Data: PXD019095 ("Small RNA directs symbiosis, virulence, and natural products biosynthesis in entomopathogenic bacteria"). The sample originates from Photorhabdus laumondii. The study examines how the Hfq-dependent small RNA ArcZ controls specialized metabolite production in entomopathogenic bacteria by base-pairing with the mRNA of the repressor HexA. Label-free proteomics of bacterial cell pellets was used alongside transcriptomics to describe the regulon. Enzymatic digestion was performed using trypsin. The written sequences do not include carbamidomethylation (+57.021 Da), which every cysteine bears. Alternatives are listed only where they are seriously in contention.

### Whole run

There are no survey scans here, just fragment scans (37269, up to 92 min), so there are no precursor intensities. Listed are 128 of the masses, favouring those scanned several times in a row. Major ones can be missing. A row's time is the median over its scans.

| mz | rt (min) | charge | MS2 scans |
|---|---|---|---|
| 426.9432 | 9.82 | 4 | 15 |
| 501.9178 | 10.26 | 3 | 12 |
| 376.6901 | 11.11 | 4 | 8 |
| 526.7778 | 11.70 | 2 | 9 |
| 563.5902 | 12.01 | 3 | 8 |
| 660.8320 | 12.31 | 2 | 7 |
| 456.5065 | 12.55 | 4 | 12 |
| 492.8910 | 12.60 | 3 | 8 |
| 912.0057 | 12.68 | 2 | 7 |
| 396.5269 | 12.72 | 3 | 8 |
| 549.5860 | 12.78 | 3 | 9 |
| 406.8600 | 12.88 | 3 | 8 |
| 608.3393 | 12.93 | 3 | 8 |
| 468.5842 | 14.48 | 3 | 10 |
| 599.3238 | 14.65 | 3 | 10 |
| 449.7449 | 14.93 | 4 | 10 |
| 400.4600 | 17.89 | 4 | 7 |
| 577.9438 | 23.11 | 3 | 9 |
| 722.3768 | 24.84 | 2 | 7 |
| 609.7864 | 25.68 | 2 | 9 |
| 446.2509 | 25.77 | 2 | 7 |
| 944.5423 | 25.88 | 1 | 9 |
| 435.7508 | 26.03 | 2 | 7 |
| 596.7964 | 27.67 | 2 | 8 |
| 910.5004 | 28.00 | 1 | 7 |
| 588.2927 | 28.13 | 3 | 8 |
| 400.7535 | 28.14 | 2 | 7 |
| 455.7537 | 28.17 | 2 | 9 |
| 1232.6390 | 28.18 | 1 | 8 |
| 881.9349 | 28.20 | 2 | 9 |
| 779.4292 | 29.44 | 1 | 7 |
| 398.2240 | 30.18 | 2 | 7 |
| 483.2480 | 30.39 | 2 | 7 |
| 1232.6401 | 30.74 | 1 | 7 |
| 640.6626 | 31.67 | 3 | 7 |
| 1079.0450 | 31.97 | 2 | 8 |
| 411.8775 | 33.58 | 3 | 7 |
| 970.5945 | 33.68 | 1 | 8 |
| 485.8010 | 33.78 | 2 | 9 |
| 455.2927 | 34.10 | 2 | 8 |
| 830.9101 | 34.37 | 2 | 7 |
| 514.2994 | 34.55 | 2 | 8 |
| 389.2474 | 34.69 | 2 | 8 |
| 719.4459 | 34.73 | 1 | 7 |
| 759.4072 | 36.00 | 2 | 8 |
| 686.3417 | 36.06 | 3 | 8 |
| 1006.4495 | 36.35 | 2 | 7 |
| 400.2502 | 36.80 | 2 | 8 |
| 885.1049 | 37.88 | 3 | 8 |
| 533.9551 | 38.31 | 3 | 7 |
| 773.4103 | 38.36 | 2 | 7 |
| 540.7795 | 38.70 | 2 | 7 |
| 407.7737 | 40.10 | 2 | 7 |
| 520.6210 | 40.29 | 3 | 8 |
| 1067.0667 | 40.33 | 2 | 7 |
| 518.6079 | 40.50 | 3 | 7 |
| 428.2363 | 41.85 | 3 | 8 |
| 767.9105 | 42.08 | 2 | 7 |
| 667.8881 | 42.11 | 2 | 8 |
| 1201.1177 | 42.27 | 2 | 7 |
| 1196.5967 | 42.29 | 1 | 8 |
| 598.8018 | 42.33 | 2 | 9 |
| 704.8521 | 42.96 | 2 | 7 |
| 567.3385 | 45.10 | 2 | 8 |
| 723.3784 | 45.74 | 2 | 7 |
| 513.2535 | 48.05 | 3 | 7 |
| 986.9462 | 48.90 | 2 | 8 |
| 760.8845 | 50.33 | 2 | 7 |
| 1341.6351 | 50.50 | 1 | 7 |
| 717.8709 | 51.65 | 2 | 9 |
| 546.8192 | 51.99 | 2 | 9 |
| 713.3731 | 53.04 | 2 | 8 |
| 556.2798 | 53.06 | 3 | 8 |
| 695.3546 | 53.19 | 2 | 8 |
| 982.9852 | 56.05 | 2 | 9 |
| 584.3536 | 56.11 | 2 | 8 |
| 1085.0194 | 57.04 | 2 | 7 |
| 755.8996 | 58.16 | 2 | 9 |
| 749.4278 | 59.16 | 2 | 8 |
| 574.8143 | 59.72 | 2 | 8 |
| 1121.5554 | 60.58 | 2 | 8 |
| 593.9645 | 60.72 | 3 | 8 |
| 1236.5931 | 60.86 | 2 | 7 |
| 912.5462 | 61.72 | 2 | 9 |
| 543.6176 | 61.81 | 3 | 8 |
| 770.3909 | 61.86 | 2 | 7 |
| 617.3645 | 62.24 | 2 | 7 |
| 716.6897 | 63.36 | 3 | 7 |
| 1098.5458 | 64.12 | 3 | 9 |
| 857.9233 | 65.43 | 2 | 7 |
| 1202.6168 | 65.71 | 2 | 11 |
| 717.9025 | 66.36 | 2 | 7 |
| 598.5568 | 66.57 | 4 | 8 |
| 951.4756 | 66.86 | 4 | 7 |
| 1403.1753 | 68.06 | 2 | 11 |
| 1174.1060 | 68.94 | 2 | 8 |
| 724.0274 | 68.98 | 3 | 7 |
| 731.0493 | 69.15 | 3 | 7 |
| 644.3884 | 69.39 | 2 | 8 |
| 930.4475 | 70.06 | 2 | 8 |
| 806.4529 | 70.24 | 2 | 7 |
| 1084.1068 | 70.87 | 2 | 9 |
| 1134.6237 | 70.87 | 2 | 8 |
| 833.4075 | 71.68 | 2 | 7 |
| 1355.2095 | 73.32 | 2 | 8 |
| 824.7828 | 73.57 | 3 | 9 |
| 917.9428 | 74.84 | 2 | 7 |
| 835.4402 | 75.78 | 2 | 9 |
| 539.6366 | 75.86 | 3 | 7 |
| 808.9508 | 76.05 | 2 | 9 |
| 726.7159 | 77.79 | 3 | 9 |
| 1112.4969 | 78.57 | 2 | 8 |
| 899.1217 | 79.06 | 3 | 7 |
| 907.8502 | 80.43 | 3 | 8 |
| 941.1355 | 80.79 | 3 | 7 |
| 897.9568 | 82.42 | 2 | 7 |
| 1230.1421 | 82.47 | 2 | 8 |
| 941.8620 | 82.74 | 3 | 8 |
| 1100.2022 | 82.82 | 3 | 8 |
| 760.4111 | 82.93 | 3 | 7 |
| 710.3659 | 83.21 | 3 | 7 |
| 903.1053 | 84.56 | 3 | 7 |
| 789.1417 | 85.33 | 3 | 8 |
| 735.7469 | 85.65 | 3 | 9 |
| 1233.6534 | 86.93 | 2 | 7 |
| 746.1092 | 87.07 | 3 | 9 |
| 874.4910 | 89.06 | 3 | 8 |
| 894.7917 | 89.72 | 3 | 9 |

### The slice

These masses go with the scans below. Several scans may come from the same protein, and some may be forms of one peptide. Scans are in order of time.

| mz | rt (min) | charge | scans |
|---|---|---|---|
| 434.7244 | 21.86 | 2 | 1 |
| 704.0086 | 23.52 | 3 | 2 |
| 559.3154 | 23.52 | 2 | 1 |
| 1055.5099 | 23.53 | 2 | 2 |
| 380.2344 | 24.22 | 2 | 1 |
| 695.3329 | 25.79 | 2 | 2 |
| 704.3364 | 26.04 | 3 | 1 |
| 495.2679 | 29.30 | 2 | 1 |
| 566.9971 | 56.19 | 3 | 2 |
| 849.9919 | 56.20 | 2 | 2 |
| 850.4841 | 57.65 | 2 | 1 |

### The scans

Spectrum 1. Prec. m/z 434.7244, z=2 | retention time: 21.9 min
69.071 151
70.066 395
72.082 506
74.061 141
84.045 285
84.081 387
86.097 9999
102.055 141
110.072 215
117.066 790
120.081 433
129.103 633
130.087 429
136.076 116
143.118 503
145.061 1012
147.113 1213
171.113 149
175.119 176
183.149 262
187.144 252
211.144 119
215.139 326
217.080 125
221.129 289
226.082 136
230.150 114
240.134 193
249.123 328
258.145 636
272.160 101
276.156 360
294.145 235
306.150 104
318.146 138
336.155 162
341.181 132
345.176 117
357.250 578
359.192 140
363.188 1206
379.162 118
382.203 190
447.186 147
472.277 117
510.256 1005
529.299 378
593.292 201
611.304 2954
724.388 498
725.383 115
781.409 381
Top hit: SGITFSEK, probability 99%
Ion assignments:
| m/z | ion |
|---|---|
| 86.097 | immonium L/I |
| 611.304 | y5 |
| 147.113 | y1 |
| 363.188 | y3 |
| 145.061 | b2 |
| 510.256 | y4 |
| 117.066 | a2 |
| 258.145 | b3 |
| 129.103 | y1-H2O |
| 143.118 | int. GI-CO |
| 724.388 | y6 |
| 120.081 | immonium F |
| 130.087 | y1-NH3 |
| 84.081 | immonium K-NH3 |
| 781.409 | y7 |
| 276.156 | y2 |
| 249.123 | int. TF |
| 215.139 | int. IT |
| 221.129 | int. TF-CO |
| 84.045 | immonium E-H2O |
| 187.144 | int. IT-CO |
| 593.292 | b6 |
| 240.134 | b3-H2O |
| 382.203 | y7-H2O++ |
| 336.155 | int. TFS |
| 171.113 | int. GI |
| 102.055 | immonium E |
| 74.061 | immonium T |
| 359.192 | b4 |
| 318.146 | int. TFS-H2O |
| 341.181 | b4-H2O |
| 217.080 | int. SE |
| 345.176 | y3-H2O |
| 725.383 | y6 iso1 |
| 230.150 | a3 |
| 272.160 | int. GIT |

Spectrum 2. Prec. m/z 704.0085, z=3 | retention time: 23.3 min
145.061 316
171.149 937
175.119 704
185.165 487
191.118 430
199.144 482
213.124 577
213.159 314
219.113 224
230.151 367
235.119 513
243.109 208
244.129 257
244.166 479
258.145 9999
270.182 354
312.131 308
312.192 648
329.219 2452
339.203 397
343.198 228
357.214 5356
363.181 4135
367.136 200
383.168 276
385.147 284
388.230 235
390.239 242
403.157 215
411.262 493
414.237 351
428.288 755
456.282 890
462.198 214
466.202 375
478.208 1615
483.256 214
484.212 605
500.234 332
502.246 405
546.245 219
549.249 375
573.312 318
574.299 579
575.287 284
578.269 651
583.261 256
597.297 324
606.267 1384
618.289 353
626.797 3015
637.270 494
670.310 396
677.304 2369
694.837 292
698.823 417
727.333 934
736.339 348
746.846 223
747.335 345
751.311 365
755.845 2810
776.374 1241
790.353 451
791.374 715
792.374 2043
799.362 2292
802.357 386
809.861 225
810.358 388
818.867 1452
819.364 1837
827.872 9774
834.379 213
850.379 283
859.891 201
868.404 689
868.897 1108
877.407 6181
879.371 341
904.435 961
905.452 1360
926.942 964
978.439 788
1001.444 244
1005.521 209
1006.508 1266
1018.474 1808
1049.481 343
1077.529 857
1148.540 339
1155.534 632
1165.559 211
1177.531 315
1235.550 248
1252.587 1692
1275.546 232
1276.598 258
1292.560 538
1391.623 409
Top hit: SGLVVGSGGGSPHNQVAGADGMR, probability 99%
Ion assignments:
| m/z | ion |
|---|---|
| 258.145 | b3 |
| 827.872 | y18++ |
| 877.407 | y19++ |
| 357.214 | b4 |
| 363.181 | y3 |
| 626.797 | y12++ |
| 755.845 | y16++ |
| 329.219 | a4 |
| 677.304 | y7 |
| 799.362 | y17++ |
| 819.364 | y18-NH3++ |
| 1018.474 | y10 |
| 1252.587 | y12 |
| 478.208 | y4 |
| 818.867 | y18-H2O++ |
| 606.267 | y6 |
| 776.374 | y8 |
| 868.897 | y19-NH3++ |
| 926.942 | y20++ |
| 904.435 | y9 |
| 171.149 | int. VV-CO |
| 727.333 | y15++ |
| 456.282 | b5 |
| 428.288 | a5 |
| 175.119 | y1 |
| 868.404 | y19-H2O++ |
| 578.269 | y11++ |
| 1155.534 | y11 |
| 235.119 | int. PH |
| 185.165 | int. LV-CO |
| 199.144 | int. VV |
| 790.353 | y17-H2O++ |
| 698.823 | y14++ |
| 339.203 | b4-H2O |
| 670.310 | y13++ |
| 549.249 | y5 |
| 230.151 | a3 |
| 270.182 | int. GLV |
| 618.289 | y12-NH3++ |
| 747.335 | y16-NH3++ |
| 145.061 | b2 |
| 213.159 | int. LV |
| 244.129 | int. VGS |
| 1235.550 | y12-NH3 |
| 1001.444 | y10-NH3 |
| 343.198 | int. VVGS |
| 746.846 | y16-H2O++ |
| 243.109 | int. NQ |

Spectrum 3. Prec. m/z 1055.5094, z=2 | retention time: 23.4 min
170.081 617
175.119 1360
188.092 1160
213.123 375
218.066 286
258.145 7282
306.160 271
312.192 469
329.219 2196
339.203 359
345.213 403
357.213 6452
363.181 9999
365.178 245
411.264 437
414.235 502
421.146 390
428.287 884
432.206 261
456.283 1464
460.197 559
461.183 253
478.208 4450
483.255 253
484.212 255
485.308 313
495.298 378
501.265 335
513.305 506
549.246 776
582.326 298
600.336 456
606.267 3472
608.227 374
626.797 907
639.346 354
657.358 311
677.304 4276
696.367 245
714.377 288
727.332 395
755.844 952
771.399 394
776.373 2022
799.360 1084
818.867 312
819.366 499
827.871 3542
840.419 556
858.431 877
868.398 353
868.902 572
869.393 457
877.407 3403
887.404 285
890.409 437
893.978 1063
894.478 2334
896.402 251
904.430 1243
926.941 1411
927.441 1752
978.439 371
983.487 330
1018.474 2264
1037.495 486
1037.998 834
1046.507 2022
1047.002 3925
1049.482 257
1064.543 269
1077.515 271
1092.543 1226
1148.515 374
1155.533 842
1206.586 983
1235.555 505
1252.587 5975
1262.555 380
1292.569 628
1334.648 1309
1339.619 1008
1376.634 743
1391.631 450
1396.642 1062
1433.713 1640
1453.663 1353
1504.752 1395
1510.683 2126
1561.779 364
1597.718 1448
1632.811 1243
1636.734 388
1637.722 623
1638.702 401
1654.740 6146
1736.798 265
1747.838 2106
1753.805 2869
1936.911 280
Same neutral mass as scan 2, at another charge and at about the same time. Recurring here: scan 2's y12, y12++, y15++, y16++, y17++, y18++, y19++ and y20++.
Top hit: SGLVVGSGGGSPHNQVAGADGMR, probability 99%
Ion assignments:
| m/z | ion |
|---|---|
| 363.181 | y3 |
| 258.145 | b3 |
| 357.213 | b4 |
| 1654.740 | y18 |
| 1252.587 | y12 |
| 478.208 | y4 |
| 677.304 | y7 |
| 1047.002 | prec-NH3++ |
| 827.871 | y18++ |
| 606.267 | y6 |
| 877.407 | y19++ |
| 1753.805 | y19 |
| 1018.474 | y10 |
| 329.219 | a4 |
| 1510.683 | y16 |
| 1747.838 | b20 |
| 776.373 | y8 |
| 1046.507 | prec-H2O++ |
| 927.441 | y20++ iso1 |
| 1433.713 | b16 |
| 456.283 | b5 |
| 1597.718 | y17 |
| 926.941 | y20++ |
| 1504.752 | b17 |
| 175.119 | y1 |
| 1453.663 | y15 |
| 1334.648 | b15 |
| 904.430 | y9 |
| 1632.811 | b19 |
| 1092.543 | b13 |
| 799.360 | y17++ |
| 1396.642 | y14 |
| 1339.619 | y13 |
| 1206.586 | b14 |
| 755.844 | y16++ |
| 626.797 | y12++ |
| 428.287 | a5 |
| 858.431 | b11 |
| 1155.533 | y11 |
| 549.246 | y5 |
| 1637.722 | y18-NH3 |
| 868.902 | y19-H2O++ iso1 |
| 460.197 | y4-H2O |
| 840.419 | b11-H2O |
| 513.305 | b6 |
| 1235.555 | y12-NH3 |
| 819.366 | y18-NH3++ |
| 869.393 | y19-H2O++ iso2 |
| 600.336 | b7 |
| 1638.702 | y18-NH3 iso1 |
| 727.332 | y15++ |
| 771.399 | b10 |
| 1636.734 | y18-H2O |
| 495.298 | b6-H2O |
| 1561.779 | b18 |
| 339.203 | b4-H2O |
| 639.346 | b8-H2O |
| 868.398 | y19-H2O++ |
| 983.487 | y21++ |
| 485.308 | a6 |
| 818.867 | y18-H2O++ |
| 657.358 | b8 |
| 582.326 | b7-H2O |
| 714.377 | b9 |
| 887.404 | y9-NH3 |
| 306.160 | y2 |
| 1064.543 | a13 |
| 461.183 | y4-NH3 |
| 696.367 | b9-H2O |

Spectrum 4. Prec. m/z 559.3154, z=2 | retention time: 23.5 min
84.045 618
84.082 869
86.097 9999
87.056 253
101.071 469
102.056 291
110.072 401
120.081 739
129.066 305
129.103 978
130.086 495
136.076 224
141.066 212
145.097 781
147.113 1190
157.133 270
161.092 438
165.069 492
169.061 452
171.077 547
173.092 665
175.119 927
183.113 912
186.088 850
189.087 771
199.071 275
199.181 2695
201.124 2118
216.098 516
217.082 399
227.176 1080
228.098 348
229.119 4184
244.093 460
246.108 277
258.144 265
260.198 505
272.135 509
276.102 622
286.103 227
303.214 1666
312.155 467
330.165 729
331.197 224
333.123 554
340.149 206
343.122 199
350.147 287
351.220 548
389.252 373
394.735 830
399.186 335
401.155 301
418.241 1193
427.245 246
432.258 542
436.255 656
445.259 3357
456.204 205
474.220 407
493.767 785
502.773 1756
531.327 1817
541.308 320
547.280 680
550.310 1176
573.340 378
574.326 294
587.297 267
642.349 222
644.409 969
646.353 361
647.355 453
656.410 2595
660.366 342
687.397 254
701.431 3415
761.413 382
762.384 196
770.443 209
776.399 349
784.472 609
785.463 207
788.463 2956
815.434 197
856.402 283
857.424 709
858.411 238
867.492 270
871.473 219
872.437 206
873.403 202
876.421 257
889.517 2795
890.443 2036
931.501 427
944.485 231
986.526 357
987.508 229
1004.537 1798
Top hit: LDTSGLIDRK, probability 99%
Ion assignments:
| m/z | ion |
|---|---|
| 86.097 | immonium L/I |
| 229.119 | b2 |
| 701.431 | y6 |
| 445.259 | y8++ |
| 788.463 | y7 |
| 889.517 | y8 |
| 199.181 | int. LI-CO |
| 201.124 | a2 |
| 531.327 | y4 |
| 1004.537 | y9 |
| 502.773 | y9++ |
| 303.214 | y2 |
| 418.241 | y3 |
| 147.113 | y1 |
| 550.310 | prec-H2O++ |
| 227.176 | int. LI |
| 129.103 | y1-H2O |
| 644.409 | y5 |
| 84.082 | immonium K-NH3 |
| 394.735 | y7++ |
| 493.767 | y9-H2O++ |
| 189.087 | int. TS |
| 330.165 | b3 |
| 436.255 | y8-H2O++ |
| 351.220 | y6++ |
| 171.077 | int. TS-H2O |
| 272.135 | int. DR |
| 130.086 | y1-NH3 |
| 312.155 | b3-H2O |
| 161.092 | int. TS-CO |
| 474.220 | b5 |
| 217.082 | int. DT |
| 986.526 | y9-H2O |
| 228.098 | int. TSG-H2O |
| 399.186 | b4-H2O |
| 246.108 | int. TSG |
| 199.071 | int. DT-H2O |
| 258.144 | int. SGL |
| 987.508 | y9-NH3 |
| 456.204 | b5-H2O |
Further peaks fit a co-eluting peptide: GQM[+15.9949]QPGITLR [z=2] - y1 175.119, b2 186.088, b3 333.123, y3 389.252, y6 656.410, y7 784.472, y8 931.501

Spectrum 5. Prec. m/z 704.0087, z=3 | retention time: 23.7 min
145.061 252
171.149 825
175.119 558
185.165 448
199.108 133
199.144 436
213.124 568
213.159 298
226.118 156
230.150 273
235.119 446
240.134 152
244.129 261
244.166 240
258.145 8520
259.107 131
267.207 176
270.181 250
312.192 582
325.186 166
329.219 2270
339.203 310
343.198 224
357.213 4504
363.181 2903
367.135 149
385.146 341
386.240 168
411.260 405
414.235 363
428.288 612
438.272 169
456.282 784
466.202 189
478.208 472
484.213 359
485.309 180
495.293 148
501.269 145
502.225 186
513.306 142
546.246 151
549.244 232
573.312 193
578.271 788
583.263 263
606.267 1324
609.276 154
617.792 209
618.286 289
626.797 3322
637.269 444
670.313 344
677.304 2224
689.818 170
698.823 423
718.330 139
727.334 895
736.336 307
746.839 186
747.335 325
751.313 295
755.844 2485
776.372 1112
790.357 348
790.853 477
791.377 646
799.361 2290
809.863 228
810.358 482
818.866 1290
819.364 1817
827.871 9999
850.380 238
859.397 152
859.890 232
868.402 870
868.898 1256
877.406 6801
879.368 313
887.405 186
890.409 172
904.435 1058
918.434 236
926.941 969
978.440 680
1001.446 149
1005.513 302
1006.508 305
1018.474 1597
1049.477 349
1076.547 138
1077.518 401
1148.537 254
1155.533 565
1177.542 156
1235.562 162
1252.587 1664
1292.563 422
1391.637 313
The same neutral mass as scan 3, at another charge and at about the same time. Recurring here: that scan's y12, y12++, y15++, y16++, y17++, y18++, y19++ and y20++.
Top hit: SGLVVGSGGGSPHNQVAGADGMR, probability 99%
Ion assignments:
| m/z | ion |
|---|---|
| 827.871 | y18++ |
| 258.145 | b3 |
| 877.406 | y19++ |
| 357.213 | b4 |
| 626.797 | y12++ |
| 363.181 | y3 |
| 755.844 | y16++ |
| 799.361 | y17++ |
| 329.219 | a4 |
| 677.304 | y7 |
| 819.364 | y18-NH3++ |
| 1252.587 | y12 |
| 1018.474 | y10 |
| 606.267 | y6 |
| 818.866 | y18-H2O++ |
| 868.898 | y19-NH3++ |
| 776.372 | y8 |
| 904.435 | y9 |
| 926.941 | y20++ |
| 727.334 | y15++ |
| 868.402 | y19-H2O++ |
| 171.149 | int. VV-CO |
| 578.271 | y11++ |
| 456.282 | b5 |
| 428.288 | a5 |
| 1155.533 | y11 |
| 175.119 | y1 |
| 790.853 | y17-NH3++ |
| 478.208 | y4 |
| 185.165 | int. LV-CO |
| 235.119 | int. PH |
| 199.144 | int. VV |
| 698.823 | y14++ |
| 790.357 | y17-H2O++ |
| 670.313 | y13++ |
| 747.335 | y16-NH3++ |
| 339.203 | b4-H2O |
| 213.159 | int. LV |
| 618.286 | y12-NH3++ |
| 230.150 | a3 |
| 244.129 | int. VGS |
| 145.061 | b2 |
| 270.181 | int. GLV |
| 918.434 | y20-NH3++ |
| 549.244 | y5 |
| 343.198 | int. VVGS |
| 617.792 | y12-H2O++ |
| 746.839 | y16-H2O++ |
| 887.405 | y9-NH3 |
| 485.309 | a6 |
| 689.818 | y14-H2O++ |
| 438.272 | b5-H2O |
| 1235.562 | y12-NH3 |
| 226.118 | int. VGS-H2O |
| 240.134 | b3-H2O |
| 1001.446 | y10-NH3 |
| 495.293 | b6-H2O |
| 513.306 | b6 |
| 718.330 | y15-H2O++ |
| 259.107 | int. GSGG |

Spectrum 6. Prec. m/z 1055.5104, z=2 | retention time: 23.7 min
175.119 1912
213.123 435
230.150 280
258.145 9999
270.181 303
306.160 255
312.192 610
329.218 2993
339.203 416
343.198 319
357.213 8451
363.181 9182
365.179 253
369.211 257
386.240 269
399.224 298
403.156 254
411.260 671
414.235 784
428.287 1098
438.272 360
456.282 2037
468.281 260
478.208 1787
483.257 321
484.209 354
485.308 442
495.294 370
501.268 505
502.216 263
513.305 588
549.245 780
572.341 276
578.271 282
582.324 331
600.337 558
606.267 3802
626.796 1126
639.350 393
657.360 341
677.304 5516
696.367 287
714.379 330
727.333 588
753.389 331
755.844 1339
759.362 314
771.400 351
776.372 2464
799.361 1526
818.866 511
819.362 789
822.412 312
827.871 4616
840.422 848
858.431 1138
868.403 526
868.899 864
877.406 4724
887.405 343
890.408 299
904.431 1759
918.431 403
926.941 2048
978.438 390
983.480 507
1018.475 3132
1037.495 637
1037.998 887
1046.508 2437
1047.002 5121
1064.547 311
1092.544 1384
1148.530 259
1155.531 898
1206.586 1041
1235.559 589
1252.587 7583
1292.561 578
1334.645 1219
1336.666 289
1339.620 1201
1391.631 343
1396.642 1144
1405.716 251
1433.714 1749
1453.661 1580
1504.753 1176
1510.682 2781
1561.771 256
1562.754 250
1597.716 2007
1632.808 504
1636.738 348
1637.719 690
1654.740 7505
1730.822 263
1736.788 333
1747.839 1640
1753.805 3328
Same neutral mass as scan 5, in a different charge state and at about the same time. Shared peaks include scan 5's y12, y12++, y15++, y16++, y17++, y18++, y19++ and y20++.
Top hit: SGLVVGSGGGSPHNQVAGADGMR, probability 99%
Ion assignments:
| m/z | ion |
|---|---|
| 258.145 | b3 |
| 363.181 | y3 |
| 357.213 | b4 |
| 1252.587 | y12 |
| 1654.740 | y18 |
| 677.304 | y7 |
| 1047.002 | prec-NH3++ |
| 877.406 | y19++ |
| 827.871 | y18++ |
| 606.267 | y6 |
| 1753.805 | y19 |
| 1018.475 | y10 |
| 329.218 | a4 |
| 1510.682 | y16 |
| 776.372 | y8 |
| 1046.508 | prec-H2O++ |
| 926.941 | y20++ |
| 456.282 | b5 |
| 1597.716 | y17 |
| 175.119 | y1 |
| 478.208 | y4 |
| 904.431 | y9 |
| 1433.714 | b16 |
| 1747.839 | b20 |
| 1453.661 | y15 |
| 799.361 | y17++ |
| 1092.544 | b13 |
| 755.844 | y16++ |
| 1334.645 | b15 |
| 1339.620 | y13 |
| 1504.753 | b17 |
| 1396.642 | y14 |
| 858.431 | b11 |
| 626.796 | y12++ |
| 428.287 | a5 |
| 1206.586 | b14 |
| 1155.531 | y11 |
| 868.899 | y19-NH3++ |
| 840.422 | b11-H2O |
| 819.362 | y18-NH3++ |
| 549.245 | y5 |
| 1637.719 | y18-NH3 |
| 1235.559 | y12-NH3 |
| 727.333 | y15++ |
| 513.305 | b6 |
| 600.337 | b7 |
| 868.403 | y19-H2O++ |
| 818.866 | y18-H2O++ |
| 983.480 | y21++ |
| 1632.808 | b19 |
| 485.308 | a6 |
| 339.203 | b4-H2O |
| 918.431 | y20-NH3++ |
| 639.350 | b8-H2O |
| 495.294 | b6-H2O |
| 438.272 | b5-H2O |
| 771.400 | b10 |
| 1636.738 | y18-H2O |
| 887.405 | y9-NH3 |
| 657.360 | b8 |
| 1736.788 | y19-NH3 |
| 582.324 | b7-H2O |
| 753.389 | b10-H2O |
| 714.379 | b9 |
| 343.198 | int. VVGS |
| 1064.547 | a13 |
| 270.181 | int. GLV |
| 696.367 | b9-H2O |
| 578.271 | y11++ |
| 230.150 | a3 |
| 572.341 | a7 |
| 1730.822 | b20-NH3 |
| 1561.771 | b18 |
| 306.160 | y2 |
| 1405.716 | a16 |
| 1562.754 | b18 iso1 |

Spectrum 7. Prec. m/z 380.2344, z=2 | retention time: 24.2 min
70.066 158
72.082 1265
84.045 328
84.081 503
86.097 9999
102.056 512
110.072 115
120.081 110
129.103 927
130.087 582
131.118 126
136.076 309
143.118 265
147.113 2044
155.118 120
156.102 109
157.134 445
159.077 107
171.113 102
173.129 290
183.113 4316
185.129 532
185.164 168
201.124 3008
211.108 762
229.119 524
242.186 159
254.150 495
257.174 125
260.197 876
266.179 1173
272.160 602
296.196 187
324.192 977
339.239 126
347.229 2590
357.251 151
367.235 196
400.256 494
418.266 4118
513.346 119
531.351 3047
Top hit: EVLASLK, probability 99%
Ion assignments:
| m/z | ion |
|---|---|
| 86.097 | immonium L/I |
| 418.266 | y4 |
| 531.351 | y5 |
| 201.124 | a2 |
| 347.229 | y3 |
| 147.113 | y1 |
| 72.082 | immonium V |
| 266.179 | y5++ |
| 324.192 | b3-H2O |
| 129.103 | y1-H2O |
| 260.197 | y2 |
| 211.108 | b2-H2O |
| 272.160 | int. LAS |
| 130.087 | y1-NH3 |
| 185.129 | int. LA |
| 229.119 | b2 |
| 102.056 | a1 |
| 84.081 | immonium K-NH3 |
| 254.150 | int. LAS-H2O |
| 400.256 | y4-H2O |
| 157.134 | int. LA-CO |
| 84.045 | immonium E-H2O |
| 242.186 | y2-H2O |
| 257.174 | y5-H2O++ |
| 159.077 | int. AS |

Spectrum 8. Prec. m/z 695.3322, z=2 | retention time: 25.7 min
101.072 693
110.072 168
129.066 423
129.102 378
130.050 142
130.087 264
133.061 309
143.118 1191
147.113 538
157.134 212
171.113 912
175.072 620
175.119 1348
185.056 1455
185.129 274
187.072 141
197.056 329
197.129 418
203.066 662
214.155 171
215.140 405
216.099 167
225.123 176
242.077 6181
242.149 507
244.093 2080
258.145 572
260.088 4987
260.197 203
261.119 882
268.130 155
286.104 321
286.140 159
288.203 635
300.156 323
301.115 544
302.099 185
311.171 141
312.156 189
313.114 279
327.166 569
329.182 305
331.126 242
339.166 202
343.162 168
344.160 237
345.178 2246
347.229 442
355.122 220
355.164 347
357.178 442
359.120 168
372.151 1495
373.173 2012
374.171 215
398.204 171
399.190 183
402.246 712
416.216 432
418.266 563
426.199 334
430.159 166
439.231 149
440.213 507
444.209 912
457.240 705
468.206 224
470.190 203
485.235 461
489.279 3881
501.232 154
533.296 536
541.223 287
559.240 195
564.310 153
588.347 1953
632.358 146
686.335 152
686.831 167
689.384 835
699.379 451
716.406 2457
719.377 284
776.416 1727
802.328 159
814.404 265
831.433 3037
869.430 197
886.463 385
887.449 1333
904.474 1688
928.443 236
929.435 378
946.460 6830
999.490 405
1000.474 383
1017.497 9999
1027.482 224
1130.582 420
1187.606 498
Top hit: DSGLADDQVSNIR, probability 99%
Ion assignments:
| m/z | ion |
|---|---|
| 1017.497 | y9 |
| 946.460 | y8 |
| 242.077 | b3-H2O |
| 260.088 | b3 |
| 489.279 | y4 |
| 831.433 | y7 |
| 716.406 | y6 |
| 345.178 | a4 |
| 373.173 | b4 |
| 588.347 | y5 |
| 185.056 | b2-H2O |
| 175.119 | y1 |
| 143.118 | int. GL-CO |
| 171.113 | int. GL |
| 444.209 | b5 |
| 402.246 | y3 |
| 101.072 | immonium Q |
| 203.066 | b2 |
| 288.203 | y2 |
| 175.072 | a2 |
| 258.145 | int. SGL |
| 242.149 | int. GLA |
| 1187.606 | y11 |
| 699.379 | y6-NH3 |
| 357.178 | int. GLAD |
| 416.216 | y7++ |
| 1130.582 | y10 |
| 999.490 | y9-H2O |
| 1000.474 | y9-NH3 |
| 929.435 | y8-NH3 |
| 355.164 | b4-H2O |
| 426.199 | b5-H2O |
| 300.156 | int. LAD |
| 329.182 | int. SGLA |
| 541.223 | b6-H2O |
| 185.129 | int. LA |
| 814.404 | y7-NH3 |
| 928.443 | y8-H2O |
| 374.171 | b4 iso1 |
| 157.134 | int. LA-CO |
| 559.240 | b6 |
| 302.099 | int. ADD |
| 343.162 | int. DQV |
| 359.120 | int. DDQ |
| 686.831 | prec-H2O++ iso1 |
| 430.159 | int. ADDQ |
| 802.328 | b8 |
| 686.335 | prec-H2O++ |
| 187.072 | int. AD |
Further peaks fit a co-eluting peptide: AGDQIQSGVDASIK [z=2] - b2 129.066, y1 147.113, b3 244.093, y2 260.197, y3 347.229, b4 372.151, y4 418.266, b5 485.235, y5 533.296, y6 632.358, y7 689.384, y8 776.416, y9 904.474

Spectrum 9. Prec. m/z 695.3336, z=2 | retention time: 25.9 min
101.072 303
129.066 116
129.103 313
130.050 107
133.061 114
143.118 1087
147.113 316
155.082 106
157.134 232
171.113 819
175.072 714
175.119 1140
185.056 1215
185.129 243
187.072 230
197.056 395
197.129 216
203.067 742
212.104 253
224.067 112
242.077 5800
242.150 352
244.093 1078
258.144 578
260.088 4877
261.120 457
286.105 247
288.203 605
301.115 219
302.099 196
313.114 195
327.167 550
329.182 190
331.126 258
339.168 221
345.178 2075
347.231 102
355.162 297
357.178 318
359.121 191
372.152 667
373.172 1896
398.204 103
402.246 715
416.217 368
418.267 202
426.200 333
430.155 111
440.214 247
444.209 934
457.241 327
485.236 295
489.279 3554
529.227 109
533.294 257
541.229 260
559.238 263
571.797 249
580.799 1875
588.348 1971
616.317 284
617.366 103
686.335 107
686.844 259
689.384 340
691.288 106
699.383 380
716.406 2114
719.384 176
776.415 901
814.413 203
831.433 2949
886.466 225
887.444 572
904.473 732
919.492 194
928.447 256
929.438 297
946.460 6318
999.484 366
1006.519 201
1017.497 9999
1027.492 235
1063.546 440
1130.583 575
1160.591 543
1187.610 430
Same precursor as scan 8 and at about the same time. Recurring here: that scan's y5, y6, y7, y7++, y8, y9, y10 and y11.
Top hit: DSGLADDQVSNIR, probability 99%
Ion assignments:
| m/z | ion |
|---|---|
| 1017.497 | y9 |
| 946.460 | y8 |
| 242.077 | b3-H2O |
| 260.088 | b3 |
| 489.279 | y4 |
| 831.433 | y7 |
| 716.406 | y6 |
| 345.178 | a4 |
| 588.348 | y5 |
| 373.172 | b4 |
| 185.056 | b2-H2O |
| 175.119 | y1 |
| 143.118 | int. GL-CO |
| 444.209 | b5 |
| 171.113 | int. GL |
| 203.067 | b2 |
| 402.246 | y3 |
| 175.072 | a2 |
| 288.203 | y2 |
| 258.144 | int. SGL |
| 1130.583 | y10 |
| 1187.610 | y11 |
| 699.383 | y6-NH3 |
| 416.217 | y7++ |
| 999.484 | y9-H2O |
| 242.150 | int. GLA |
| 426.200 | b5-H2O |
| 357.178 | int. GLAD |
| 101.072 | immonium Q |
| 355.162 | b4-H2O |
| 929.438 | y8-NH3 |
| 559.238 | b6 |
| 541.229 | b6-H2O |
| 928.447 | y8-H2O |
| 185.129 | int. LA |
| 157.134 | int. LA-CO |
| 187.072 | int. AD |
| 814.413 | y7-NH3 |
| 302.099 | int. ADD |
| 359.121 | int. DDQ |
| 329.182 | int. SGLA |
| 430.155 | int. ADDQ |
| 686.335 | prec-H2O++ |
Further peaks fit a co-eluting peptide: AGDQIQSGVDASIK [z=2] - b2 129.066, y1 147.113, b3 244.093, y3 347.231, b4 372.152, y4 418.267, b5 485.236, y5 533.294, y7 689.384, y8 776.415, y9 904.473

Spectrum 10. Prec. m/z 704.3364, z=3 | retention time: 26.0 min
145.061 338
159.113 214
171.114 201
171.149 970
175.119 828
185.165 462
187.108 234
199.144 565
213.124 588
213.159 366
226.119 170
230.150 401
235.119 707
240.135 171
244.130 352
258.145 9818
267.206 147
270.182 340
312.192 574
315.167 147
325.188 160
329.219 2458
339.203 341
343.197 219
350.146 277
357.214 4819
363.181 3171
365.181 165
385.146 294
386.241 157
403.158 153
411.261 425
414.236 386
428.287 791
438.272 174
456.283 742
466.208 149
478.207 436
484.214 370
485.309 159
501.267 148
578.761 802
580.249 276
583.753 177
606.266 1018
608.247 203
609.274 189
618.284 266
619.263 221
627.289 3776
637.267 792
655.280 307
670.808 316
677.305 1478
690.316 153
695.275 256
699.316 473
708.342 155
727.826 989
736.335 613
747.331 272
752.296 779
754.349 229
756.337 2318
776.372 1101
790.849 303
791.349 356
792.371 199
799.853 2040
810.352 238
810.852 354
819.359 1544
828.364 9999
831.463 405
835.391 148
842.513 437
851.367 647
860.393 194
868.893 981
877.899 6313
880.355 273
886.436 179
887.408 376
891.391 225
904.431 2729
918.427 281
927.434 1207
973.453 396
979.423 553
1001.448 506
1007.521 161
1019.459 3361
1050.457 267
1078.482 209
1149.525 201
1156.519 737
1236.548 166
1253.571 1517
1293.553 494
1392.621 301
Against scan 6, the neutral mass is about 0.98 Da heavier. The peaks in common include scan 6's b5, y1, y3, y4, y6, y7, y8 and y9. Moved by the same mass, divided by the ion's charge: scan 6's y10 to 1019.459, y11 to 1156.519, y11++ to 578.761, y12 to 1253.571, y12++ to 627.289.
Top hit: SGLVVGSGGGSPHN[+0.9840]QVAGADGMR, probability 99%
Ion assignments:
| m/z | ion |
|---|---|
| 828.364 | y18++ |
| 258.145 | b3 |
| 877.899 | y19++ |
| 357.214 | b4 |
| 627.289 | y12++ |
| 1019.459 | y10 |
| 363.181 | y3 |
| 904.431 | y9 |
| 329.219 | a4 |
| 756.337 | y16++ |
| 799.853 | y17++ |
| 819.359 | y18-H2O++ |
| 1253.571 | y12 |
| 677.305 | y7 |
| 927.434 | y20++ |
| 776.372 | y8 |
| 606.266 | y6 |
| 727.826 | y15++ |
| 868.893 | y19-H2O++ |
| 171.149 | int. VV-CO |
| 175.119 | y1 |
| 578.761 | y11++ |
| 428.287 | a5 |
| 456.283 | b5 |
| 1156.519 | y11 |
| 235.119 | int. PH |
| 199.144 | int. VV |
| 1001.448 | y10-H2O |
| 699.316 | y14++ |
| 185.165 | int. LV-CO |
| 478.207 | y4 |
| 230.150 | a3 |
| 887.408 | y9-NH3 |
| 213.159 | int. LV |
| 791.349 | y17-H2O++ iso1 |
| 244.130 | int. VGS |
| 339.203 | b4-H2O |
| 270.182 | int. GLV |
| 145.061 | b2 |
| 670.808 | y13++ |
| 790.849 | y17-H2O++ |
| 918.427 | y20-H2O++ |
| 350.146 | int. PHN[+0.9840] |
| 747.331 | y16-H2O++ |
| 618.284 | y12-H2O++ |
| 343.197 | int. VVGS |
| 171.114 | int. GL |
| 438.272 | b5-H2O |
| 240.135 | b3-H2O |
| 226.119 | int. VGS-H2O |
| 1236.548 | y12-NH3 |
| 690.316 | y14-H2O++ |

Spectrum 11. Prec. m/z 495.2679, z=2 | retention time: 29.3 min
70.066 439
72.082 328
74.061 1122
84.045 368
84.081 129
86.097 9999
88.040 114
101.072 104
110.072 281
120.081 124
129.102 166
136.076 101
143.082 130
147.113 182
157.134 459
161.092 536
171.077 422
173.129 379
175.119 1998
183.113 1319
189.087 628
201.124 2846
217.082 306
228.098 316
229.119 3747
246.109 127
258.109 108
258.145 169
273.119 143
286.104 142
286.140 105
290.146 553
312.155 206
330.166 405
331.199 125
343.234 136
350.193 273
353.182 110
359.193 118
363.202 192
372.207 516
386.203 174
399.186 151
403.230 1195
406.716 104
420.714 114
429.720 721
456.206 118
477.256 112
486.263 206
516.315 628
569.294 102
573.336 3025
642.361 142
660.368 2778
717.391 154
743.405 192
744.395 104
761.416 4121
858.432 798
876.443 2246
Compared with scan 4, this peptide measures about 128.09 Da lighter. Shared peaks include scan 4's b2 and b3. Moved by the same mass: scan 4's y2 to 175.119 (y1 here), y3 to 290.146 (y2 here), y4 to 403.230 (y3 here), y5 to 516.315 (y4 here), y6 to 573.336 (y5 here).
Top hit: LDTSGLIDR, probability 99%
Ion assignments:
| m/z | ion |
|---|---|
| 86.097 | immonium L/I |
| 761.416 | y7 |
| 229.119 | b2 |
| 573.336 | y5 |
| 201.124 | a2 |
| 660.368 | y6 |
| 876.443 | y8 |
| 175.119 | y1 |
| 403.230 | y3 |
| 74.061 | immonium T |
| 858.432 | y8-H2O |
| 429.720 | y8-H2O++ |
| 189.087 | int. TS |
| 516.315 | y4 |
| 290.146 | y2 |
| 161.092 | int. TS-CO |
| 372.207 | y7-H2O++ |
| 171.077 | int. TS-H2O |
| 330.166 | b3 |
| 228.098 | int. TSG-H2O |
| 217.082 | int. DT |
| 312.155 | b3-H2O |
| 486.263 | prec-H2O++ |
| 743.405 | y7-H2O |
| 386.203 | y3-NH3 |
| 258.145 | int. SGL |
| 399.186 | b4-H2O |
| 273.119 | y2-NH3 |
| 642.361 | y6-H2O |
| 246.109 | int. TSG |
| 359.193 | int. TSGL |
| 456.206 | b5-H2O |
| 88.040 | immonium D |
| 744.395 | y7-NH3 |
| 569.294 | b6-H2O |

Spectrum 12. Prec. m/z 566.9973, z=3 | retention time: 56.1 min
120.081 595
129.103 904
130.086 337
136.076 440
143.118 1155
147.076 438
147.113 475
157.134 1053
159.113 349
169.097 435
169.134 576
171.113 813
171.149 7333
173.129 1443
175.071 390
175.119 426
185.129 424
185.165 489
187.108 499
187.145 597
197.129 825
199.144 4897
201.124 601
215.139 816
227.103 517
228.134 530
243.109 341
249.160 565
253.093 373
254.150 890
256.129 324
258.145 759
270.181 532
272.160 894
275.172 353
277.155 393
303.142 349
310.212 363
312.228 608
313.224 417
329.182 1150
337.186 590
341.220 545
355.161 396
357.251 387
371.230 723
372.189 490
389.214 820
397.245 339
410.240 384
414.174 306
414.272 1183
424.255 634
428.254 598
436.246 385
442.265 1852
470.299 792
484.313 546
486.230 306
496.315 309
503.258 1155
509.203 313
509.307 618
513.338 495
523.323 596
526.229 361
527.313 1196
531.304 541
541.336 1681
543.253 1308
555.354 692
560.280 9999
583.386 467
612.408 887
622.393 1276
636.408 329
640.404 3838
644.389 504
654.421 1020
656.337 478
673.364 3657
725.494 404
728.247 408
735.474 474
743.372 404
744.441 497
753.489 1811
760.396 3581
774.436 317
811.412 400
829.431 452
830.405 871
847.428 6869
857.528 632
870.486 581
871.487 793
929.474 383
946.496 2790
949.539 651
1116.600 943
Top hit: VVITGLGIVSSIGNNQK, probability 99%
Ion assignments:
| m/z | ion |
|---|---|
| 560.280 | y5 |
| 171.149 | a2 |
| 847.428 | y8 |
| 199.144 | b2 |
| 640.404 | b7 |
| 673.364 | y6 |
| 760.396 | y7 |
| 946.496 | y9 |
| 753.489 | b8 |
| 173.129 | int. SI-CO |
| 543.253 | y5-NH3 |
| 622.393 | b7-H2O |
| 503.258 | y4 |
| 143.118 | int. GL-CO |
| 329.182 | int. TGLG |
| 1116.600 | y11 |
| 129.103 | y1-H2O |
| 272.160 | int. ITG |
| 254.150 | int. ITG-H2O |
| 612.408 | a7 |
| 830.405 | y8-NH3 |
| 197.129 | int. IT-H2O |
| 389.214 | y3 |
| 215.139 | int. IT |
| 171.113 | int. GL |
| 470.299 | b5 |
| 258.145 | y2-NH3 |
| 371.230 | int. VITG |
| 312.228 | b3 |
| 201.124 | int. SI |
| 187.145 | int. IT-CO |
| 337.186 | y6++ |
| 341.220 | int. GLGI |
| 270.181 | int. GIV |
| 228.134 | int. GLG |
| 187.108 | int. VS |
| 372.189 | y3-NH3 |
| 656.337 | y6-NH3 |
| 147.113 | y1 |
| 735.474 | b8-H2O |
| 583.386 | b6 |
| 147.076 | int. SS-CO |
| 169.097 | int. VS-H2O |
| 743.372 | y7-NH3 |
| 725.494 | a8 |
| 175.071 | int. SS |
| 929.474 | y9-NH3 |
| 275.172 | y2 |
| 159.113 | int. VS-CO |
| 243.109 | int. NQ |
| 130.086 | y1-NH3 |
| 414.174 | int. GNNQ |
| 486.230 | y4-NH3 |

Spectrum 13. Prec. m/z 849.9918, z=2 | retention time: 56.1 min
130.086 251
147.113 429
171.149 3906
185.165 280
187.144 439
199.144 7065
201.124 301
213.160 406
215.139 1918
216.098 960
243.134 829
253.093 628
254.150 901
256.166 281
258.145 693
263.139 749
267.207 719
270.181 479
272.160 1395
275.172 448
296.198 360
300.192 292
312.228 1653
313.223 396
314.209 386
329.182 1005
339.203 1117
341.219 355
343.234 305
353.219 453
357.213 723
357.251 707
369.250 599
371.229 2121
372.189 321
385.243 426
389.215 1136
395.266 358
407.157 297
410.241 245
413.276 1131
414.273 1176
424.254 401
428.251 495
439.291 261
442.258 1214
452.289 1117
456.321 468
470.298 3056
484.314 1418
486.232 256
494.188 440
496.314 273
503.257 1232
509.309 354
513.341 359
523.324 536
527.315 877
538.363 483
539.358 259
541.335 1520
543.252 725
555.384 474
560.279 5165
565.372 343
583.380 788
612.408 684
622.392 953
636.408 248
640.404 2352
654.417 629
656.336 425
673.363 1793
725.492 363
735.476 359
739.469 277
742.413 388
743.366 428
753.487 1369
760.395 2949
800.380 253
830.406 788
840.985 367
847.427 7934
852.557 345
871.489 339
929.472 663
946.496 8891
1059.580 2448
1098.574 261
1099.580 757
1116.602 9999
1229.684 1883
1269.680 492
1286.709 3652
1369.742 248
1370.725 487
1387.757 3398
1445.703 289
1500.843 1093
The same neutral mass as scan 12, at another charge and at about the same time. Shared peaks include that scan's y3, y4, y5, y6, y7, y8, y9 and y11.
Top hit: VVITGLGIVSSIGNNQK, probability 99%
Ion assignments:
| m/z | ion |
|---|---|
| 1116.602 | y11 |
| 946.496 | y9 |
| 847.427 | y8 |
| 199.144 | b2 |
| 560.279 | y5 |
| 171.149 | a2 |
| 1286.709 | y13 |
| 1387.757 | y14 |
| 470.298 | b5 |
| 760.395 | y7 |
| 1059.580 | y10 |
| 640.404 | b7 |
| 371.229 | int. VITG |
| 215.139 | int. IT |
| 1229.684 | y12 |
| 673.363 | y6 |
| 312.228 | b3 |
| 272.160 | int. ITG |
| 753.487 | b8 |
| 503.257 | y4 |
| 389.215 | y3 |
| 413.276 | b4 |
| 452.289 | b5-H2O |
| 1500.843 | y15 |
| 329.182 | int. TGLG |
| 622.392 | b7-H2O |
| 254.150 | int. ITG-H2O |
| 583.380 | b6 |
| 830.406 | y8-NH3 |
| 1099.580 | y11-NH3 |
| 543.252 | y5-NH3 |
| 357.213 | int. GIVS |
| 258.145 | y2-NH3 |
| 612.408 | a7 |
| 929.472 | y9-NH3 |
| 1269.680 | y13-NH3 |
| 1370.725 | y14-NH3 |
| 270.181 | int. GIV |
| 555.384 | a6 |
| 275.172 | y2 |
| 187.144 | int. IT-CO |
| 147.113 | y1 |
| 743.366 | y7-NH3 |
| 385.243 | int. ITGL |
| 656.336 | y6-NH3 |
| 213.160 | int. VI |
| 314.209 | int. VIT |
| 840.985 | prec-H2O++ |
| 725.492 | a8 |
| 296.198 | int. VIT-H2O |
| 735.476 | b8-H2O |
| 395.266 | b4-H2O |
| 341.219 | int. GLGI |
| 852.557 | b9 |
| 565.372 | b6-H2O |
| 372.189 | y3-NH3 |
| 201.124 | int. SI |
| 300.192 | int. IVS |
| 185.165 | int. VI-CO |
| 486.232 | y4-NH3 |
| 130.086 | y1-NH3 |
| 1369.742 | y14-H2O |

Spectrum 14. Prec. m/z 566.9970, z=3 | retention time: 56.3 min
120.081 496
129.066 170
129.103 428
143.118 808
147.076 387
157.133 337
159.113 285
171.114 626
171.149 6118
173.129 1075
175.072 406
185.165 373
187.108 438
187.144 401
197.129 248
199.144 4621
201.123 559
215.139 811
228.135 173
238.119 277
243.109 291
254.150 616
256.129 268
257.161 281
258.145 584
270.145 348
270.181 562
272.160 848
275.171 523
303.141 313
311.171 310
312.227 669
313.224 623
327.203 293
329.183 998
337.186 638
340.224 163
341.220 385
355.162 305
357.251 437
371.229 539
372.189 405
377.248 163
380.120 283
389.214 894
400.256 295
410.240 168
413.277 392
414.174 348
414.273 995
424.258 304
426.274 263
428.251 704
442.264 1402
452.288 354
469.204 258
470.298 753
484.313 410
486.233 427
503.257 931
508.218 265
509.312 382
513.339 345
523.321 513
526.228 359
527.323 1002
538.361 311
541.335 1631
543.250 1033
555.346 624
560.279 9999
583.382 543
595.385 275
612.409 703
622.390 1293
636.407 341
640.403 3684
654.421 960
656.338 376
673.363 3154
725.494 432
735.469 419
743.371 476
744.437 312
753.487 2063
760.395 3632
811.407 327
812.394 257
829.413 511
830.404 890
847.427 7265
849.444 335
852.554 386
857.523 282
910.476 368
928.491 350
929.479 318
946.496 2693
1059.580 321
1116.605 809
Same neutral mass as scan 13, in a different charge state and at about the same time. The peaks in common include that scan's y4, y5, y6, y7, y8, y9, y10 and y11.
Top hit: VVITGLGIVSSIGNNQK, probability 99%
Ion assignments:
| m/z | ion |
|---|---|
| 560.279 | y5 |
| 847.427 | y8 |
| 171.149 | a2 |
| 199.144 | b2 |
| 640.403 | b7 |
| 760.395 | y7 |
| 673.363 | y6 |
| 946.496 | y9 |
| 753.487 | b8 |
| 622.390 | b7-H2O |
| 173.129 | int. SI-CO |
| 543.250 | y5-NH3 |
| 329.183 | int. TGLG |
| 503.257 | y4 |
| 389.214 | y3 |
| 830.404 | y8-NH3 |
| 272.160 | int. ITG |
| 215.139 | int. IT |
| 1116.605 | y11 |
| 143.118 | int. GL-CO |
| 470.298 | b5 |
| 612.409 | a7 |
| 312.227 | b3 |
| 337.186 | y6++ |
| 171.114 | int. GL |
| 254.150 | int. ITG-H2O |
| 258.145 | y2-NH3 |
| 270.181 | int. GIV |
| 201.123 | int. SI |
| 583.382 | b6 |
| 371.229 | int. VITG |
| 275.171 | y2 |
| 829.413 | y8-H2O |
| 743.371 | y7-NH3 |
| 187.108 | int. VS |
| 725.494 | a8 |
| 129.103 | y1-H2O |
| 486.233 | y4-NH3 |
| 735.469 | b8-H2O |
| 175.072 | int. SS |
| 372.189 | y3-NH3 |
| 187.144 | int. IT-CO |
| 413.277 | b4 |
| 147.076 | int. SS-CO |
| 852.554 | b9 |
| 341.220 | int. GLGI |
| 656.338 | y6-NH3 |
| 452.288 | b5-H2O |
| 928.491 | y9-H2O |
| 414.174 | int. GNNQ |
| 1059.580 | y10 |
| 929.479 | y9-H2O iso1 |
| 243.109 | int. NQ |
| 159.113 | int. VS-CO |
| 257.161 | y2-H2O |
| 197.129 | int. IT-H2O |
| 228.135 | int. GLG |

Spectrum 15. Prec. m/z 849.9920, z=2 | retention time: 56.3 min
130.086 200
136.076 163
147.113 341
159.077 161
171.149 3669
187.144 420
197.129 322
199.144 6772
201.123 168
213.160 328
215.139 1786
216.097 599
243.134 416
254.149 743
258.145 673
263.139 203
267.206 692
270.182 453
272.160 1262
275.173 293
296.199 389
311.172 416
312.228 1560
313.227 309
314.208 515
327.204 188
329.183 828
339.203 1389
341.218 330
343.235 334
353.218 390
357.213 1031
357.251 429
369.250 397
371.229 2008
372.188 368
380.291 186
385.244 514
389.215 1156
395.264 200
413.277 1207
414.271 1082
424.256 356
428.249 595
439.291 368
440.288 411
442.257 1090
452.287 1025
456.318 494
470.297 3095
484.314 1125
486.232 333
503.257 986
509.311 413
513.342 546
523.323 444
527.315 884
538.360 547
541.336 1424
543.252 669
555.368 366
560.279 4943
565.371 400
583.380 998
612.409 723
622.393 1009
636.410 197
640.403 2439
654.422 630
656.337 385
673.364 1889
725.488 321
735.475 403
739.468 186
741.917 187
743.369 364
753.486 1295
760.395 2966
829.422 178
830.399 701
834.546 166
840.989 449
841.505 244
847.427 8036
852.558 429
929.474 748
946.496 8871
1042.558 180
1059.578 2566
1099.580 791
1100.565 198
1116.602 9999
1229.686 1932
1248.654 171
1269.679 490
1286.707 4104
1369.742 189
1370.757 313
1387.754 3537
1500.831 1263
The same neutral mass as scan 14, in a different charge state and at about the same time. Recurring here: scan 14's y4, y5, y6, y7, y8, y9, y10 and y11.
Top hit: VVITGLGIVSSIGNNQK, probability 99%
Ion assignments:
| m/z | ion |
|---|---|
| 1116.602 | y11 |
| 946.496 | y9 |
| 847.427 | y8 |
| 199.144 | b2 |
| 560.279 | y5 |
| 1286.707 | y13 |
| 171.149 | a2 |
| 1387.754 | y14 |
| 470.297 | b5 |
| 760.395 | y7 |
| 1059.578 | y10 |
| 640.403 | b7 |
| 371.229 | int. VITG |
| 1229.686 | y12 |
| 673.364 | y6 |
| 215.139 | int. IT |
| 312.228 | b3 |
| 753.486 | b8 |
| 1500.831 | y15 |
| 272.160 | int. ITG |
| 413.277 | b4 |
| 389.215 | y3 |
| 357.213 | int. GIVS |
| 452.287 | b5-H2O |
| 622.393 | b7-H2O |
| 583.380 | b6 |
| 503.257 | y4 |
| 329.183 | int. TGLG |
| 1099.580 | y11-NH3 |
| 929.474 | y9-NH3 |
| 254.149 | int. ITG-H2O |
| 612.409 | a7 |
| 830.399 | y8-NH3 |
| 258.145 | y2-NH3 |
| 543.252 | y5-NH3 |
| 314.208 | int. VIT |
| 385.244 | int. ITGL |
| 1269.679 | y13-NH3 |
| 270.182 | int. GIV |
| 840.989 | prec-H2O++ |
| 852.558 | b9 |
| 187.144 | int. IT-CO |
| 735.475 | b8-H2O |
| 565.371 | b6-H2O |
| 296.199 | int. VIT-H2O |
| 656.337 | y6-NH3 |
| 372.188 | y3-NH3 |
| 743.369 | y7-NH3 |
| 147.113 | y1 |
| 486.232 | y4-NH3 |
| 341.218 | int. GLGI |
| 213.160 | int. VI |
| 197.129 | int. IT-H2O |
| 725.488 | a8 |
| 1370.757 | y14-H2O iso1 |
| 313.227 | b3 iso1 |
| 275.173 | y2 |
| 130.086 | y1-NH3 |
| 395.264 | b4-H2O |
| 1100.565 | y11-NH3 iso1 |
| 1369.742 | y14-H2O |
| 741.917 | y15-H2O++ |
| 1042.558 | y10-NH3 |
| 829.422 | y8-H2O |
| 201.123 | int. SI |
| 834.546 | b9-H2O |
| 159.077 | int. TG |

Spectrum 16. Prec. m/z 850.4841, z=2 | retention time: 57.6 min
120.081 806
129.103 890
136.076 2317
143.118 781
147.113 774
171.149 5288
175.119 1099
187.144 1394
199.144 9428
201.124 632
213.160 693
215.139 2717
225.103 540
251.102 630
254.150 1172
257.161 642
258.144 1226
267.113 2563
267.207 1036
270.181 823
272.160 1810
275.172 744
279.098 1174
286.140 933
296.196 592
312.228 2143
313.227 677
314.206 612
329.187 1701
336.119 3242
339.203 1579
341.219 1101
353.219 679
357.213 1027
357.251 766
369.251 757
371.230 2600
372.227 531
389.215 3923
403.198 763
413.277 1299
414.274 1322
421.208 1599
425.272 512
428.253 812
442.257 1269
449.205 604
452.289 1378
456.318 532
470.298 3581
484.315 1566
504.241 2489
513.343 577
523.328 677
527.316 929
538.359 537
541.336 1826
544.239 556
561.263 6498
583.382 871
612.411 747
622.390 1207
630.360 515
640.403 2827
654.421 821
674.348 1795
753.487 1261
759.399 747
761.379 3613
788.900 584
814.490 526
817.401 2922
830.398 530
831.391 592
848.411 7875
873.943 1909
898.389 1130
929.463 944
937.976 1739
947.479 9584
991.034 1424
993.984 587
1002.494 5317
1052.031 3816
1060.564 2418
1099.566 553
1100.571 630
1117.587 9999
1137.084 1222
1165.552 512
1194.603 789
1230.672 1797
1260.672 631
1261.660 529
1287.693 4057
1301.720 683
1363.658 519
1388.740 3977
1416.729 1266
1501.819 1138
Relative to scan 12, the neutral mass is about 0.98 Da heavier. Recurring here: scan 12's b3, b5, b6, b7, b8, y1, y2 and y3. Shifted by that mass: that scan's y4 to 504.241, y5 to 561.263, y6 to 674.348, y7 to 761.379, y8 to 848.411.
Top hit: VVITGLGIVSSIGN[+0.9840]NQK, probability 90%; else VVITGLGIVSSIGNN[+0.9840]QK, probability 10%
The doubt is over which residue is modified.
Ion assignments for the leading candidate:
| m/z | ion |
|---|---|
| 1117.587 | y11 |
| 947.479 | y9 |
| 199.144 | b2 |
| 848.411 | y8 |
| 561.263 | y5 |
| 171.149 | a2 |
| 1287.693 | y13 |
| 1388.740 | y14 |
| 389.215 | y3 |
| 761.379 | y7 |
| 470.298 | b5 |
| 640.403 | b7 |
| 215.139 | int. IT |
| 371.230 | int. VITG |
| 504.241 | y4 |
| 1060.564 | y10 |
| 312.228 | b3 |
| 272.160 | int. ITG |
| 1230.672 | y12 |
| 674.348 | y6 |
| 329.187 | int. TGLG |
| 187.144 | int. IT-CO |
| 452.289 | b5-H2O |
| 413.277 | b4 |
| 753.487 | b8 |
| 258.144 | y2-NH3 |
| 622.390 | b7-H2O |
| 254.150 | int. ITG-H2O |
| 1501.819 | y15 |
| 341.219 | int. GLGI |
| 357.213 | int. GIVS |
| 929.463 | y9-H2O |
| 286.140 | int. IGN[+0.9840] |
| 129.103 | y1-H2O |
| 583.382 | b6 |
| 270.181 | int. GIV |
| 147.113 | y1 |
| 612.411 | a7 |
| 275.172 | y2 |
| 213.160 | int. VI |
| 313.227 | b3 iso1 |
| 257.161 | y2-H2O |
| 201.124 | int. SI |
| 1100.571 | y11-H2O iso1 |
| 314.206 | int. VIT |
| 296.196 | int. VIT-H2O |
| 831.391 | y8-NH3 |
| 544.239 | y5-NH3 |
| 1099.566 | y11-H2O |
| 372.227 | int. VITG iso1 |
| 830.398 | y8-H2O |

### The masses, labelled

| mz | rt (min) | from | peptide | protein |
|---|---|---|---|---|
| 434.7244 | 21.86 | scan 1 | SGITFSEK | fabB |
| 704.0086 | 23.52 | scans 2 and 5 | SGLVVGSGGGSPHNQVAGADGMR | fabB |
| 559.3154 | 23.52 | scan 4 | LDTSGLIDRK | fabB |
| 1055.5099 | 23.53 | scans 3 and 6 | SGLVVGSGGGSPHNQVAGADGMR | fabB |
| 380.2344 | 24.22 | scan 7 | EVLASLK | fabB |
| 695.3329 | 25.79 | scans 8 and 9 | DSGLADDQVSNIR | fabB |
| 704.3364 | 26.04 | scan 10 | SGLVVGSGGGSPHN[+0.9840]QVAGADGMR | fabB |
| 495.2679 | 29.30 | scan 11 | LDTSGLIDR | fabB |
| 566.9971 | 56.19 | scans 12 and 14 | VVITGLGIVSSIGNNQK | fabB |
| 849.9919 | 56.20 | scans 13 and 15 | VVITGLGIVSSIGNNQK | fabB |
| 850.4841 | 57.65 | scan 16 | VVITGLGIVSSIGN[+0.9840]NQK (site uncertain) | fabB |

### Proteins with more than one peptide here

- Scans 1, 2, 3, 4, 5, 6, 7, 8, 9, 10, 11, 12, 13, 14, 15 and 16: 7 peptides of 3-oxoacyl-[acyl-carrier-protein] synthase 1 (fabB, A0A6L9JP37). These scans cover residues 4-27, 31-38, 54-63 and 85-120 of its 404 residues.